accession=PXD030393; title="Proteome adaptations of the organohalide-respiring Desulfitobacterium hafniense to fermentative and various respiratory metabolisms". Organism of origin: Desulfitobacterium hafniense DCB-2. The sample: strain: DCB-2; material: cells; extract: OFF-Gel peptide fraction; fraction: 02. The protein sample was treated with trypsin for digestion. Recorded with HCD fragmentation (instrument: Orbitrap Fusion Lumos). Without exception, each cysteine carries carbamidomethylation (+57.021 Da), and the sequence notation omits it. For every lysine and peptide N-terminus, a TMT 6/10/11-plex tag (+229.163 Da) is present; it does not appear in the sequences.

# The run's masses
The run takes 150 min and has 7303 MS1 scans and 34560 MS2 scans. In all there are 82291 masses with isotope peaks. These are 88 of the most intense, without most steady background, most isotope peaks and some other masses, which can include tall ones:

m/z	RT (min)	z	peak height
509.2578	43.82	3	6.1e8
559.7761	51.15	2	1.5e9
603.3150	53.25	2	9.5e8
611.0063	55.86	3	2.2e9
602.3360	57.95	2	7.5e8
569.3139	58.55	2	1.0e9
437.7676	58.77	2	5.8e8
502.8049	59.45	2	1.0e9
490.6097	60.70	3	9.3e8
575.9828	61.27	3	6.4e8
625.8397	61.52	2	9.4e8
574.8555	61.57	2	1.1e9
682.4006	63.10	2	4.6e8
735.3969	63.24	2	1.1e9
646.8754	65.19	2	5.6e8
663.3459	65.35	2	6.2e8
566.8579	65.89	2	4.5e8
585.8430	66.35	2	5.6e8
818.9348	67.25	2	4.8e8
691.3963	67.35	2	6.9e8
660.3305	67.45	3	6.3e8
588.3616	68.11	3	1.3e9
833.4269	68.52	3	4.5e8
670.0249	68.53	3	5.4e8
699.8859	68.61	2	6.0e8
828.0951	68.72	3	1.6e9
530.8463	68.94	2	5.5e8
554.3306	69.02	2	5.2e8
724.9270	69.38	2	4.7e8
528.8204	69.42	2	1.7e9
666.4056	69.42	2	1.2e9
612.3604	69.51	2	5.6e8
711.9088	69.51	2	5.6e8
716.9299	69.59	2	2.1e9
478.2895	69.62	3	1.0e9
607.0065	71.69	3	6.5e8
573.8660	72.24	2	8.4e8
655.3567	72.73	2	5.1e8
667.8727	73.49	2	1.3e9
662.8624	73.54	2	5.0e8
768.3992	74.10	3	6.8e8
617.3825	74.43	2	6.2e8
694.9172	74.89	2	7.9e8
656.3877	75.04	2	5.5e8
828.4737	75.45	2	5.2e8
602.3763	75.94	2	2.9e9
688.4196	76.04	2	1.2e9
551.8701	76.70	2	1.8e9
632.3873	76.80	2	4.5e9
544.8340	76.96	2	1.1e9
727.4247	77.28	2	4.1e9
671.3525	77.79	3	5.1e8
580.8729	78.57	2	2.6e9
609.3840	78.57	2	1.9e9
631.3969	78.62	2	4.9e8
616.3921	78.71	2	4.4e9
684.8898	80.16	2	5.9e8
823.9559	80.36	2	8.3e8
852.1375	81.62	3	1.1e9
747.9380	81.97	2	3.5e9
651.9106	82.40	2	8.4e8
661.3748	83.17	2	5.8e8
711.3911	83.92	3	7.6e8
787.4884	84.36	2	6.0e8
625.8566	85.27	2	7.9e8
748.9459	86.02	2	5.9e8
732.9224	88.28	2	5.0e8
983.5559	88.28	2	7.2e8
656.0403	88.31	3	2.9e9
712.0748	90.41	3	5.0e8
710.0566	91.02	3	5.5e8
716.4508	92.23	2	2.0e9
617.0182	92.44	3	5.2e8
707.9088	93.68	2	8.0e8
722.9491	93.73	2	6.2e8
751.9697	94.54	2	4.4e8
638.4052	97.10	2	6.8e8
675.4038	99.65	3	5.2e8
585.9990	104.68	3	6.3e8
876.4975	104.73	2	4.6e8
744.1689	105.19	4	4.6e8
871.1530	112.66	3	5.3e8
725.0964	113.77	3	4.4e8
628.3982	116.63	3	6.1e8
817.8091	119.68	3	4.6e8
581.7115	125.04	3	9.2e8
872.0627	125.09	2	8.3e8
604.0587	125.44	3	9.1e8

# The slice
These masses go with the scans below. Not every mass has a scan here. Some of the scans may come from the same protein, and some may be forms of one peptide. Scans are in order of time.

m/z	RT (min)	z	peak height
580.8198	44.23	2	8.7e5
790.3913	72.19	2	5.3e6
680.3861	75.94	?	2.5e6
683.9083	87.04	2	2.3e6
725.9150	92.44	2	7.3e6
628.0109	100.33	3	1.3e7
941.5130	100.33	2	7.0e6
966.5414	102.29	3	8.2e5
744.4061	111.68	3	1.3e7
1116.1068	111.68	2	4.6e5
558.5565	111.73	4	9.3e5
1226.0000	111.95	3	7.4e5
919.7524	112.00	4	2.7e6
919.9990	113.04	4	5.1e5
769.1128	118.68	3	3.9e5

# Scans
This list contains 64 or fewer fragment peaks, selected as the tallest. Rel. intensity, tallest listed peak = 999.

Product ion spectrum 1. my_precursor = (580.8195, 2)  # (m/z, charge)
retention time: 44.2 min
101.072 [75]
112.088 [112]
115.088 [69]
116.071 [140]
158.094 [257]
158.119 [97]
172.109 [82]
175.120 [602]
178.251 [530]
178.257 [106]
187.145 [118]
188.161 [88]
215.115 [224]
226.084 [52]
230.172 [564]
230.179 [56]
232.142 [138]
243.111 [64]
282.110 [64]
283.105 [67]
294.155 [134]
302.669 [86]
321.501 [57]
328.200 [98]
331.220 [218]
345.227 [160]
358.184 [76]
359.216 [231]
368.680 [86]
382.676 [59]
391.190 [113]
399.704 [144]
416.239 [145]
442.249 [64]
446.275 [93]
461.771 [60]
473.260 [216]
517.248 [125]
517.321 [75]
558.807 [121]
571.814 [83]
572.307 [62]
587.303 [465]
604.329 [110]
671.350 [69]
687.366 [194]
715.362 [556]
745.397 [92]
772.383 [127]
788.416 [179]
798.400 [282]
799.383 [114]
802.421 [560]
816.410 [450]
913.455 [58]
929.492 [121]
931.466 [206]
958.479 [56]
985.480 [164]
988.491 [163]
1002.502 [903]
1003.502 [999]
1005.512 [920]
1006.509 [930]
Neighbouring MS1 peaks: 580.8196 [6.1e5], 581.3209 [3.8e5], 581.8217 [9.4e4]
Peptide matches:
#1 EGGNQTIGR (0.99)
From: NADH-quinone oxidoreductase subunit A (nuoA, Q24UB5)
Fragment assignments: 101.072 = imm Q | 112.088 = imm R-NH3 | 158.094 = y1-NH3+ | 175.120 = y1+ | 215.115 = y2-NH3+ | 230.172 = cleaved tag | 232.142 = y2+ | 328.200 = y3-NH3+ | 331.220 = a1+ | 345.227 = y3+ | 359.216 = b1+ | 416.239 = b2+ | 446.275 = y4+ | 473.260 = b3+ | 571.814 = prec-H2O++ | 572.307 = prec-NH3++ | 587.303 = b4+ | 671.350 = y6-NH3+ | 687.366 = a5+ | 715.362 = b5+ | 745.397 = y7+ | 788.416 = a6+ | 798.400 = b6-H2O+ | 799.383 = b6-NH3+ | 802.421 = y8+ | 816.410 = b6+ | 929.492 = b7+

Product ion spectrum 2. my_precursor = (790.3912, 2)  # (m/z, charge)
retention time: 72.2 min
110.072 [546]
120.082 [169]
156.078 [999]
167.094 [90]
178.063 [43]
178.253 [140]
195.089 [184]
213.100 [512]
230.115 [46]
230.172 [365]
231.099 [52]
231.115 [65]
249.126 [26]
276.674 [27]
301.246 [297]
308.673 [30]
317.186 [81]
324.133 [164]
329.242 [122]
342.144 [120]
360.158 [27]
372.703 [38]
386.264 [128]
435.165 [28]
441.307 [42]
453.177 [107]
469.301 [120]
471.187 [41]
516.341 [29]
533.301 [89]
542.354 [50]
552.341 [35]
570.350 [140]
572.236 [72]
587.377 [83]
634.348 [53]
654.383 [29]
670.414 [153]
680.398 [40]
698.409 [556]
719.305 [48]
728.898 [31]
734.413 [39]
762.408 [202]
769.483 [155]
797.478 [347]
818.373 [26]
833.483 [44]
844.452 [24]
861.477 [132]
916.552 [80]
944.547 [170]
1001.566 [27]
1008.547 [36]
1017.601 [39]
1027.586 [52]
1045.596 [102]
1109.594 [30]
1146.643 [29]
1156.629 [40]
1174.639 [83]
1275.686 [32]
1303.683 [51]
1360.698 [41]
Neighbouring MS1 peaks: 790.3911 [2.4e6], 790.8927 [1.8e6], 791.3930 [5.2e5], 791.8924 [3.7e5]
Peptide matches:
#1 VGM(ox)TQVFTEEGH (0.99)
From: Large ribosomal subunit protein uL3 (rplC, Q250N2)
Fragment assignments: 110.072 = imm H | 120.082 = imm F | 156.078 = y1+ | 195.089 = y2-H2O+ | 213.100 = y2+ | 230.115 = internal TQ | 230.172 = cleaved tag | 231.099 = internal TE | 231.115 = internal FT-H2O | 249.126 = internal FT | 301.246 = a1+ | 324.133 = y3-H2O+ | 329.242 = b1+ | 342.144 = y3+ | 360.158 = y6++ | 386.264 = b2+ | 453.177 = y4-H2O+ | 469.301 = b3-CH4SO+ | 471.187 = y4+ | 533.301 = b3+ | 570.350 = b4-CH4SO+ | 572.236 = y5+ | 634.348 = b4+ | 698.409 = b5-CH4SO+ | 719.305 = y6+ | 734.413 = a5+ | 762.408 = b5+ | 797.478 = b6-CH4SO+ | 818.373 = y7+ | 833.483 = a6+ | 844.452 = b6-NH3+ | 861.477 = b6+ | 944.547 = b7-CH4SO+ | 1008.547 = b7+ | 1045.596 = b8-CH4SO+ | 1109.594 = b8+ | 1174.639 = b9-CH4SO+ | 1303.683 = b10-CH4SO+ | 1360.698 = b11-CH4SO+

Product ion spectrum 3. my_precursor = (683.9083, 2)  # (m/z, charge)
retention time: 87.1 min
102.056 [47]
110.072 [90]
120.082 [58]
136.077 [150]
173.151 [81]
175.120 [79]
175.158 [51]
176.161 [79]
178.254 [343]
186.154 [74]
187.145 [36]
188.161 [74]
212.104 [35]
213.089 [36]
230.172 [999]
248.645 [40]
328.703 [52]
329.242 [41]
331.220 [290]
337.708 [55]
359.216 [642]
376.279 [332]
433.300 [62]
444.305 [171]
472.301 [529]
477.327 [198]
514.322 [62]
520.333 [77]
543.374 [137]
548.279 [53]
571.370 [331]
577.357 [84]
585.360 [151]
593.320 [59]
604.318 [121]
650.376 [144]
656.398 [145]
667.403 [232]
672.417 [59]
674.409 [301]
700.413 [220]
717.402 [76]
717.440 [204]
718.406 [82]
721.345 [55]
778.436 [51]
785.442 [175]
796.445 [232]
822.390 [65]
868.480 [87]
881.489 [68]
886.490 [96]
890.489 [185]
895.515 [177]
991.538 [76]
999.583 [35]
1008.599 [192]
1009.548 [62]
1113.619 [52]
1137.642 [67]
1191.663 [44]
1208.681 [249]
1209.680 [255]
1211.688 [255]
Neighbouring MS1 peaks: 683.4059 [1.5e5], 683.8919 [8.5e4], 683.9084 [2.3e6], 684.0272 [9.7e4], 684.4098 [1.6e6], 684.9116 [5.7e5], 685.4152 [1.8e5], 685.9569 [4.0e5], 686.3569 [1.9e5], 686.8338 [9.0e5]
Peptide matches:
#1 ELVEW(kyn)TK (0.90)
From: Uncharacterized protein (Dhaf_0623, B8FV43)
Fragment assignments: 102.056 = imm E | 230.172 = cleaved tag | 331.220 = a1+ | 359.216 = b1+ | 376.279 = y1+ | 444.305 = a2+ | 472.301 = b2+ | 477.327 = y2+ | 543.374 = a3+ | 571.370 = b3+ | 650.376 = y3-NH3+ | 667.403 = y3+ | 672.417 = a4+ | 700.413 = b4+ | 778.436 = y4-H2O+ | 796.445 = y4+ | 890.489 = b5+ | 895.515 = y5+ | 991.538 = b6+ | 1008.599 = y6+

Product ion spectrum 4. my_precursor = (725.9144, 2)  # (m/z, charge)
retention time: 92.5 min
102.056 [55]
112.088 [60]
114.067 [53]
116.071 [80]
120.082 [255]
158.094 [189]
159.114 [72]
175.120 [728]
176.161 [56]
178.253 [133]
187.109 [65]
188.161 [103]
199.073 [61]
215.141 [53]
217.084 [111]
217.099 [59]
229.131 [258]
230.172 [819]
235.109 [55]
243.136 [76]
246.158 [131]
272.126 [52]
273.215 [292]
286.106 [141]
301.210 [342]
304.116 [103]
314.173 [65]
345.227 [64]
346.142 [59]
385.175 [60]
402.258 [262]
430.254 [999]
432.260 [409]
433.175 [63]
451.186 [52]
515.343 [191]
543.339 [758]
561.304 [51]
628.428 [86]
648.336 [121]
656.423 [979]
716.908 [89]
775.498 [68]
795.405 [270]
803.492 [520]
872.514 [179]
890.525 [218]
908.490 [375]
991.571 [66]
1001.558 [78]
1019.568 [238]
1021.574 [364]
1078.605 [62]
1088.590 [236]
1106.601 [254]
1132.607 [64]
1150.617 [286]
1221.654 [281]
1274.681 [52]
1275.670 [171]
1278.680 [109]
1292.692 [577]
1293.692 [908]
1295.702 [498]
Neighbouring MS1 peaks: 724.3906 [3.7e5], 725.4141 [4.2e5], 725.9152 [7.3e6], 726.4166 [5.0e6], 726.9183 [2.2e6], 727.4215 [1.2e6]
Peptide matches:
#1 AEILFSESVAR (0.99)
From: GHMP kinase (Dhaf_1308, B8G246)
Fragment assignments: 102.056 = imm E | 112.088 = imm R-NH3 | 120.082 = imm F | 158.094 = y1-NH3+ | 159.114 = internal SV-CO | 175.120 = y1+ | 187.109 = internal SV | 199.073 = internal SE-H2O | 215.141 = internal EI-CO | 217.084 = internal SE | 217.099 = internal FS-H2O | 229.131 = y2-NH3+ | 230.172 = cleaved tag | 235.109 = internal FS | 243.136 = internal EI | 246.158 = y2+ | 273.215 = a1+ | 286.106 = internal SES-H2O | 301.210 = b1+ | 304.116 = internal SES | 345.227 = y3+ | 402.258 = a2+ | 430.254 = b2+ | 432.260 = y4+ | 451.186 = internal FSES | 515.343 = a3+ | 543.339 = b3+ | 561.304 = y5+ | 628.428 = a4+ | 648.336 = y6+ | 656.423 = b4+ | 716.908 = prec-H2O++ | 775.498 = a5+ | 795.405 = y7+ | 803.492 = b5+ | 872.514 = b6-H2O+ | 890.525 = b6+ | 908.490 = y8+ | 991.571 = a7+ | 1001.558 = b7-H2O+ | 1019.568 = b7+ | 1021.574 = y9+ | 1078.605 = a8+ | 1088.590 = b8-H2O+ | 1106.601 = b8+ | 1132.607 = y10-H2O+ | 1150.617 = y10+

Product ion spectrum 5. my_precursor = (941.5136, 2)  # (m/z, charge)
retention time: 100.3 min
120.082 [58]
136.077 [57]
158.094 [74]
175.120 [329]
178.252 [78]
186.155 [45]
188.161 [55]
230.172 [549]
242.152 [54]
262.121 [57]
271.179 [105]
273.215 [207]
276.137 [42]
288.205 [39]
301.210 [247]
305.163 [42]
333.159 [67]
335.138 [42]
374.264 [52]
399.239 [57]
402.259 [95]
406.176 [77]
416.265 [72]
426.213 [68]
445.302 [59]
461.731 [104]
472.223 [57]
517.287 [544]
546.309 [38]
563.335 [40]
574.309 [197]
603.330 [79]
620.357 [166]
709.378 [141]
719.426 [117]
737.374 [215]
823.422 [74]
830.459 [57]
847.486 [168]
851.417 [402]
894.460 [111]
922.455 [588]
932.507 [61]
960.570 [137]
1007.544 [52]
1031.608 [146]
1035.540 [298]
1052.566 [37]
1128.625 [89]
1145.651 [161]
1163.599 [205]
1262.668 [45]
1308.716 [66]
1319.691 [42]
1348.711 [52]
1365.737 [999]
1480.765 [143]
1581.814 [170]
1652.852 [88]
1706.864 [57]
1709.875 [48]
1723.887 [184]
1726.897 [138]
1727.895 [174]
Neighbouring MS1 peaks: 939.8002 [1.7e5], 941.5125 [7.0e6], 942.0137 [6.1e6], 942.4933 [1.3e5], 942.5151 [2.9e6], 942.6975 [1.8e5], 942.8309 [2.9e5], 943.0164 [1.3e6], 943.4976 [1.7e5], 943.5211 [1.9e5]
Peptide matches:
#1 ATDGYNAIQVGFGALR (0.99)
From: Large ribosomal subunit protein uL3 (rplC, Q250N2)
Fragment assignments: 120.082 = imm F | 136.077 = imm Y | 158.094 = y1-NH3+ | 175.120 = y1+ | 230.172 = cleaved tag | 242.152 = internal IQ | 262.121 = internal GFG | 271.179 = y2-NH3+ | 273.215 = a1+ | 276.137 = internal FGA | 288.205 = y2+ | 301.210 = b1+ | 333.159 = internal GFGA | 335.138 = internal GYN | 374.264 = a2+ | 399.239 = y4-NH3+ | 402.259 = b2+ | 406.176 = internal GYNA | 416.265 = y4+ | 517.287 = b3+ | 546.309 = y5-NH3+ | 563.335 = y5+ | 574.309 = b4+ | 603.330 = y6-NH3+ | 620.357 = y6+ | 709.378 = a5+ | 719.426 = y7+ | 737.374 = b5+ | 823.422 = a6+ | 830.459 = y8-NH3+ | 847.486 = y8+ | 851.417 = b6+ | 894.460 = a7+ | 922.455 = b7+ | 932.507 = prec-H2O++ | 960.570 = y9+ | 1007.544 = a8+ | 1031.608 = y10+ | 1035.540 = b8+ | 1128.625 = y11-NH3+ | 1145.651 = y11+ | 1163.599 = b9+ | 1262.668 = b10+ | 1308.716 = y12+ | 1319.691 = b11+ | 1348.711 = y13-NH3+ | 1365.737 = y13+ | 1480.765 = y14+ | 1581.814 = y15+

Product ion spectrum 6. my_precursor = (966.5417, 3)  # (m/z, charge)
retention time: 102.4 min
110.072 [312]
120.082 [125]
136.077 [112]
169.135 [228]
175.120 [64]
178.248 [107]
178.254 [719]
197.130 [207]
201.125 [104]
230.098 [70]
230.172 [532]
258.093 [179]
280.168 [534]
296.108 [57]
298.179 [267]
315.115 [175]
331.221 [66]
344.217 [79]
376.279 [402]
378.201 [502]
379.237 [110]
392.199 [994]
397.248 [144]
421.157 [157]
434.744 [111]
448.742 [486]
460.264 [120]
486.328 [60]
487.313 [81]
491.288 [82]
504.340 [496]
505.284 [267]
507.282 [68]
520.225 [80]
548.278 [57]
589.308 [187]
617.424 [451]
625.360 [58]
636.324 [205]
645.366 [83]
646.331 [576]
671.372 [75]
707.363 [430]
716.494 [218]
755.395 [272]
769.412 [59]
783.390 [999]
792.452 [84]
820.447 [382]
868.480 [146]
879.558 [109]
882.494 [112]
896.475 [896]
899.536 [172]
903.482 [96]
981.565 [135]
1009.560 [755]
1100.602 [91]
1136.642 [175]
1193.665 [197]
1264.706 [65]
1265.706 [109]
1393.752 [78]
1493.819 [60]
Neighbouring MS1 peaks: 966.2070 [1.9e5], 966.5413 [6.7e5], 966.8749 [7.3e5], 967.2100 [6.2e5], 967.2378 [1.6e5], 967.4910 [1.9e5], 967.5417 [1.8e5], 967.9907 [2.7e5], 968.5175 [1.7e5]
Peptide matches:
#1 TEEGHLIPVTVVEAGPCYVIQK (0.99)
From: Large ribosomal subunit protein uL3 (rplC, Q250N2)
Fragment assignments: 110.072 = imm H | 136.077 = imm Y | 169.135 = internal PV-CO | 197.130 = internal PV | 201.125 = internal VT | 230.098 = internal PC-CO | 230.172 = cleaved tag | 258.093 = internal PC | 280.168 = internal PVT-H2O | 298.179 = internal PVT | 315.115 = internal GPC | 331.221 = b1+ | 376.279 = y1+ | 392.199 = b5++ | 397.248 = internal PVTV | 421.157 = internal PCY | 448.742 = b6++ | 460.264 = b2+ | 486.328 = y2-H2O+ | 487.313 = y2-NH3+ | 504.340 = y2+ | 505.284 = b7++ | 520.225 = internal PCYV | 589.308 = b3+ | 617.424 = y3+ | 625.360 = internal PVTVVE | 646.331 = b4+ | 716.494 = y4+ | 755.395 = a5+ | 783.390 = b5+ | 868.480 = a6+ | 879.558 = y5+ | 896.475 = b6+ | 981.565 = a7+ | 1009.560 = b7+ | 1136.642 = y7+ | 1193.665 = y8+ | 1264.706 = y9+ | 1393.752 = y10+

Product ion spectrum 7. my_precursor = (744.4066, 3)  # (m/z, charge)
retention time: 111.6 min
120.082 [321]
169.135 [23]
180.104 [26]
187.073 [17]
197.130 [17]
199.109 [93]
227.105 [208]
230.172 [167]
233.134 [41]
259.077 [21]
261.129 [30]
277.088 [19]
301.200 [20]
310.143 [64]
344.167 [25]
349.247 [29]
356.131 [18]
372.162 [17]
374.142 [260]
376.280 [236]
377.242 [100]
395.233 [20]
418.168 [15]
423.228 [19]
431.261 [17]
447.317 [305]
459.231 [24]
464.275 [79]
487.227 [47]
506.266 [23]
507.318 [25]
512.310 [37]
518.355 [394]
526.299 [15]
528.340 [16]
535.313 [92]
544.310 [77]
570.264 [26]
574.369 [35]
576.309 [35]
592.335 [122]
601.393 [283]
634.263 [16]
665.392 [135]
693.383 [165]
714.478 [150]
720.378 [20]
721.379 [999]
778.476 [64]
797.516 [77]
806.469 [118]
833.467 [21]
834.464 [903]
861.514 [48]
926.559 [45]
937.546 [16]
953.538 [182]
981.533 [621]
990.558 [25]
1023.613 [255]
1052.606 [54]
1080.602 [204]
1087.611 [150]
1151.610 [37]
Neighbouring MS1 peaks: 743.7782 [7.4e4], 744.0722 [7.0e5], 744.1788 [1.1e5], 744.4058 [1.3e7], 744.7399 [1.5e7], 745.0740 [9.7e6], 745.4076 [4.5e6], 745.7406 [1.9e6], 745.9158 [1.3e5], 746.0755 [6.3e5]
Peptide matches:
#1 FSAGELFVPEM(ox)LM(ox)AAK (0.99)
From: Cobalamin B12-binding domain protein (Dhaf_4611, B8FXL1)
Fragment assignments: 120.082 = imm F | 169.135 = internal VP-CO | 187.073 = internal GE | 197.130 = internal VP | 199.109 = internal PE-CO | 227.105 = internal PE | 230.172 = cleaved tag | 233.134 = internal M(ox)L-CO | 259.077 = internal EM(ox)-H2O | 261.129 = internal M(ox)L | 277.088 = internal EM(ox) | 349.247 = a1+ | 356.131 = internal PEM(ox)-H2O | 374.142 = internal PEM(ox) | 376.280 = y1+ | 377.242 = b1+ | 447.317 = y2+ | 464.275 = b2+ | 487.227 = internal PEM(ox)L | 507.318 = a3+ | 518.355 = y3+ | 535.313 = b3+ | 544.310 = y8-CH4SO++ | 576.309 = y8++ | 592.335 = b4+ | 601.393 = y4-CH4SO+ | 634.263 = internal PEM(ox)LM(ox) | 665.392 = y4+ | 693.383 = a5+ | 714.478 = y5-CH4SO+ | 721.379 = b5+ | 778.476 = y5+ | 806.469 = a6+ | 834.464 = b6+ | 861.514 = y6-CH4SO+ | 953.538 = a7+ | 981.533 = b7+ | 990.558 = y7-CH4SO+ | 1052.606 = a8+ | 1080.602 = b8+ | 1087.611 = y8-CH4SO+ | 1151.610 = y8+

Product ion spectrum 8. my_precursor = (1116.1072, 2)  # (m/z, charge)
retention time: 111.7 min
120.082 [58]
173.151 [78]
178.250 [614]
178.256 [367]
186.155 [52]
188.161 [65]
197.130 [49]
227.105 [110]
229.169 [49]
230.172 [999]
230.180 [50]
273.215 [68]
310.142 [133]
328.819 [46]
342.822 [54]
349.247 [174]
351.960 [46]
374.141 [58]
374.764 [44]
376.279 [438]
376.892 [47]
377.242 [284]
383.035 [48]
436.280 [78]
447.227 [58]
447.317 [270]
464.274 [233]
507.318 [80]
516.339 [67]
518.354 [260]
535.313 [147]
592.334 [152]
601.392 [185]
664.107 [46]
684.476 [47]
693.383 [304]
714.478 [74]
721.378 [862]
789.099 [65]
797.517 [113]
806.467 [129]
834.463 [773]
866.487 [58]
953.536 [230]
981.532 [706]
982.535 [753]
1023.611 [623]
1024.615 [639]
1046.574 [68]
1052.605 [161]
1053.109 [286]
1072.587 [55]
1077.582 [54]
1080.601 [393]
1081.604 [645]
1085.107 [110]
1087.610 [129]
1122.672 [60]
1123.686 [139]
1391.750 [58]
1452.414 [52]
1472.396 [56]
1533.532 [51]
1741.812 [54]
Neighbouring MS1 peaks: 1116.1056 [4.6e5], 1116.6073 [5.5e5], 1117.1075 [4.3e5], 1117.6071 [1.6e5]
Same neutral mass as scan 7, at another charge and at about the same time. Recurring here: scan 7's b4+, b5+, b6+, b7+, b8+, y1+, y2+ and y3+.
Peptide matches:
#1 FSAGELFVPEM(ox)LM(ox)AAK (0.99)
From: Cobalamin B12-binding domain protein (Dhaf_4611, B8FXL1)
Fragment assignments: 120.082 = imm F | 230.172 = cleaved tag | 349.247 = a1+ | 374.141 = internal PEM(ox) | 376.279 = y1+ | 377.242 = b1+ | 436.280 = a2+ | 447.227 = internal GELF | 447.317 = y2+ | 464.274 = b2+ | 507.318 = a3+ | 518.354 = y3+ | 535.313 = b3+ | 592.334 = b4+ | 601.392 = y4-CH4SO+ | 693.383 = a5+ | 714.478 = y5-CH4SO+ | 721.378 = b5+ | 806.467 = a6+ | 834.463 = b6+ | 953.536 = a7+ | 981.532 = b7+ | 982.535 = b7+ 13C | 1052.605 = a8+ | 1080.601 = b8+ | 1087.610 = y8-CH4SO+

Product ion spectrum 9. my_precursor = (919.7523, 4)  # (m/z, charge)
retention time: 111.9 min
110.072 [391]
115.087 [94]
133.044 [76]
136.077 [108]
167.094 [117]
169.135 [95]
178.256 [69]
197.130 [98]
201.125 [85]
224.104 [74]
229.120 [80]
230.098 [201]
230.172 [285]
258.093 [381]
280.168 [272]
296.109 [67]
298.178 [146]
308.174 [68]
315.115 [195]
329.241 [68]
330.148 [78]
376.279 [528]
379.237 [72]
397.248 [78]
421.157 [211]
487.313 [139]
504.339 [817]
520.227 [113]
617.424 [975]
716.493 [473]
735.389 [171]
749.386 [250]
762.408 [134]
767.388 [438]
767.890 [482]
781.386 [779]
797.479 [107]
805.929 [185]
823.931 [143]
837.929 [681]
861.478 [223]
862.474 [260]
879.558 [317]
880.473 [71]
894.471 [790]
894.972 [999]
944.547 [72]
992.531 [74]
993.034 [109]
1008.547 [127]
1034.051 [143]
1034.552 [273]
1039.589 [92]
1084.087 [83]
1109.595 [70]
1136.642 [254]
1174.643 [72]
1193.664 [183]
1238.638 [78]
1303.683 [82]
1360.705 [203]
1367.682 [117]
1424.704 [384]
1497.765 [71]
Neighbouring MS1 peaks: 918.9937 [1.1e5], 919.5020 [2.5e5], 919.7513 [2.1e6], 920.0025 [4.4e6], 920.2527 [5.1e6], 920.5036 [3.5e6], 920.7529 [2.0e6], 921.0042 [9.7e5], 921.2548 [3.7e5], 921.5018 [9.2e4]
Relative to scan 2, the neutral mass is about 2096.21 Da heavier. The peaks in common include scan 2's b1+, b5+, b6+, b7+ and b8+.
Peptide matches:
#1 VGM(ox)TQVFTEEGHLIPVTVVEAGPCYVIQK (0.99)
From: Large ribosomal subunit protein uL3 (rplC, Q250N2)
Fragment assignments: 110.072 = imm H | 133.044 = imm C(cam) | 136.077 = imm Y | 169.135 = internal PV-CO | 197.130 = internal PV | 201.125 = internal VT | 229.120 = internal VE | 230.098 = internal PC-CO | 230.172 = cleaved tag | 258.093 = internal PC | 280.168 = internal PVT-H2O | 298.178 = internal PVT | 308.174 = internal GHL | 315.115 = internal GPC | 329.241 = b1+ | 376.279 = y1+ | 397.248 = internal PVTV | 421.157 = internal PCY | 487.313 = y2-NH3+ | 504.339 = y2+ | 520.227 = internal PCYV | 617.424 = y3+ | 716.493 = y4+ | 762.408 = b5+ | 781.386 = b12++ | 797.479 = b6-CH4SO+ | 837.929 = b13++ | 861.478 = b6+ | 879.558 = y5+ | 894.471 = b14++ | 894.972 = b14++ 13C | 944.547 = b7-CH4SO+ | 992.531 = b16++ | 993.034 = b16++ 13C | 1008.547 = b7+ | 1034.051 = b17-H2O++ | 1034.552 = b17-NH3++ | 1039.589 = y6+ | 1084.087 = b18-NH3++ | 1109.595 = b8+ | 1136.642 = y7+ | 1174.643 = b9-CH4SO+ | 1193.664 = y8+ | 1238.638 = b9+ | 1303.683 = b10-CH4SO+ | 1360.705 = b11-CH4SO+ | 1367.682 = b10+ | 1424.704 = b11+ | 1497.765 = b12-CH4SO+

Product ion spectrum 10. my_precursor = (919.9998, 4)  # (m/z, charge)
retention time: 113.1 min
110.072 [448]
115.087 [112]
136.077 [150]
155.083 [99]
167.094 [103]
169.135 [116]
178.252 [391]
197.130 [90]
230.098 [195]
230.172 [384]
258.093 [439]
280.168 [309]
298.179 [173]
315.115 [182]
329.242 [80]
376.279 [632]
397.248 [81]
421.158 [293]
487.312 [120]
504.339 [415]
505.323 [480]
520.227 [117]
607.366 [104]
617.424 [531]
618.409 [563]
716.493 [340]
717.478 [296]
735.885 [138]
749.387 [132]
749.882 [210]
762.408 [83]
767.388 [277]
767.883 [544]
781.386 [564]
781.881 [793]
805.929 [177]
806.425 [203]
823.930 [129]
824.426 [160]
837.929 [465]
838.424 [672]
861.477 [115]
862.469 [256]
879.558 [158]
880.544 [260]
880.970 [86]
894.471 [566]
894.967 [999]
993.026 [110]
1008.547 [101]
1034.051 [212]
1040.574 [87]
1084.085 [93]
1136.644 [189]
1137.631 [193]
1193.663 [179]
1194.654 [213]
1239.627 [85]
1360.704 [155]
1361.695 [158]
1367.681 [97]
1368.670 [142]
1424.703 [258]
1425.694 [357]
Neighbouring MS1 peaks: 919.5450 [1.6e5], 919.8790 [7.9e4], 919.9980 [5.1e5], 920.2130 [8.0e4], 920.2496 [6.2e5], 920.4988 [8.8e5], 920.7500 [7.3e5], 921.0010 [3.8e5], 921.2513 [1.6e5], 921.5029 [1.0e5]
Peptide matches:
#1 VGM(ox)TQVFTEEGHLIPVTVVEAGPCYVIQK isolated at M+1 (0.45)
#2 VGM(ox)TQVFTEEGHLIPVTVVEAGPCYVIQ(deam)K (0.25)
From: Large ribosomal subunit protein uL3 (rplC, Q250N2), if the peptide is right
Fragment assignments (first sequence): 110.072 = imm H | 136.077 = imm Y | 230.172 = cleaved tag | 280.168 = internal PVT-H2O | 298.179 = internal PVT | 315.115 = internal GPC | 329.242 = b1+ | 376.279 = y1+ | 397.248 = internal PVTV | 421.158 = internal PCY | 487.312 = y2-NH3+ | 504.339 = y2+ | 520.227 = internal PCYV | 617.424 = y3+ | 716.493 = y4+ | 762.408 = b5+ | 781.386 = b12++ | 781.881 = b12++ 13C | 837.929 = b13++ | 838.424 = b13++ 13C | 861.477 = b6+ | 879.558 = y5+ | 894.471 = b14++ | 894.967 = b14++ 13C | 1008.547 = b7+ | 1034.051 = b17-H2O++ | 1084.085 = b18-NH3++ | 1136.644 = y7+ | 1193.663 = y8+ | 1360.704 = b11-CH4SO+ | 1367.681 = b10+ | 1424.703 = b11+ | 1425.694 = b11+ 13C

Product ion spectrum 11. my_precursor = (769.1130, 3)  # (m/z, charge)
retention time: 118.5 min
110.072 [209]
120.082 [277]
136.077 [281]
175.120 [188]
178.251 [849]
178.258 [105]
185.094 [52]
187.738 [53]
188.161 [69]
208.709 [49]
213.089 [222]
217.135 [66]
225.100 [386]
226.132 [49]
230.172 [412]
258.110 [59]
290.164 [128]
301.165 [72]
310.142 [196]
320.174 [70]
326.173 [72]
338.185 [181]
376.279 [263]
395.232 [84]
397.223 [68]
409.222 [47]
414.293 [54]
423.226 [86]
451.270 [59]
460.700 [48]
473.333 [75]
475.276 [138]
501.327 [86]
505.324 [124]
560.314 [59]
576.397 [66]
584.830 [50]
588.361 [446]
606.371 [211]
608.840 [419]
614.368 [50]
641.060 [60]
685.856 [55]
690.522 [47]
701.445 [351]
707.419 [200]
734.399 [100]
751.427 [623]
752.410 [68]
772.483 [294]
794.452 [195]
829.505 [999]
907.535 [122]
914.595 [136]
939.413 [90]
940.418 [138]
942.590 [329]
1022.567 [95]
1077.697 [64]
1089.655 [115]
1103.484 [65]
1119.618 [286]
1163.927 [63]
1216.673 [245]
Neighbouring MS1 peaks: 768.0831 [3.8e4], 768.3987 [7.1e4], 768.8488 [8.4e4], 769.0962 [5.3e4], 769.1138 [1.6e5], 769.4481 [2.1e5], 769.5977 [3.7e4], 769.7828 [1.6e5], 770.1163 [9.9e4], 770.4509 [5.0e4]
Peptide matches:
#1 SGTLLAGIFPPDLSTTEK (0.99)
From: GHMP kinase (Dhaf_1308, B8G246)
Fragment assignments: 120.082 = imm F | 185.094 = internal PD-CO | 213.089 = internal PD | 230.172 = cleaved tag | 310.142 = internal PPD | 326.173 = internal PDL | 376.279 = y1+ | 423.226 = internal PPDL | 475.276 = b3+ | 505.324 = y2+ | 560.314 = y8++ | 588.361 = b4+ | 606.371 = y3+ | 608.840 = y9++ | 701.445 = b5+ | 707.419 = y4+ | 772.483 = b6+ | 794.452 = y5+ | 829.505 = b7+ | 907.535 = y6+ | 914.595 = a8+ | 942.590 = b8+ | 1022.567 = y7+ | 1089.655 = b9+ | 1119.618 = y8+ | 1216.673 = y9+

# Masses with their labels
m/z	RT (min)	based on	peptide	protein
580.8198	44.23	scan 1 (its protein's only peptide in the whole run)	EGGNQTIGR	nuoA (rests on one peptide)
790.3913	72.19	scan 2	VGM(ox)TQVFTEEGH	rplC
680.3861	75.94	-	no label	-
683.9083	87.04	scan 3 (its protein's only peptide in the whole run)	ELVEW(kyn)TK	Uncharacterized protein (B8FV43) (rests on one peptide)
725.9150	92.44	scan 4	AEILFSESVAR	GHMP kinase (B8G246)
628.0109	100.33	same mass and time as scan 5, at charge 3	ATDGYNAIQVGFGALR	rplC
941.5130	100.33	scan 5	ATDGYNAIQVGFGALR	rplC
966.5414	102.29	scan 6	TEEGHLIPVTVVEAGPCYVIQK	rplC
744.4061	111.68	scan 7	FSAGELFVPEM(ox)LM(ox)AAK	Cobalamin B12-binding domain protein (B8FXL1)
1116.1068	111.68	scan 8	FSAGELFVPEM(ox)LM(ox)AAK	Cobalamin B12-binding domain protein (B8FXL1)
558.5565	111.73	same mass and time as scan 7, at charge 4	FSAGELFVPEM(ox)LM(ox)AAK	Cobalamin B12-binding domain protein (B8FXL1)
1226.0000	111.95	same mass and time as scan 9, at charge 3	VGM(ox)TQVFTEEGHLIPVTVVEAGPCYVIQK	rplC
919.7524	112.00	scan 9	VGM(ox)TQVFTEEGHLIPVTVVEAGPCYVIQK	rplC
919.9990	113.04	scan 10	VGM(ox)TQVFTEEGHLIPVTVVEAGPCYVIQK isolated at M+1 (only a guess)	rplC, if the peptide is right
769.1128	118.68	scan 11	SGTLLAGIFPPDLSTTEK	GHMP kinase (B8G246)

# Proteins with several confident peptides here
- Scans 2, 5, 6 and 9: 4 peptides of Large ribosomal subunit protein uL3 (rplC, Q250N2). These scans cover residues 13-41 and 45-60 of its 212 residues. Scan 10 may belong here too.
- Scans 4 and 11: 2 peptides of GHMP kinase (Dhaf_1308, B8G246). These scans cover residues 40-50 and 262-279 of its 329 residues.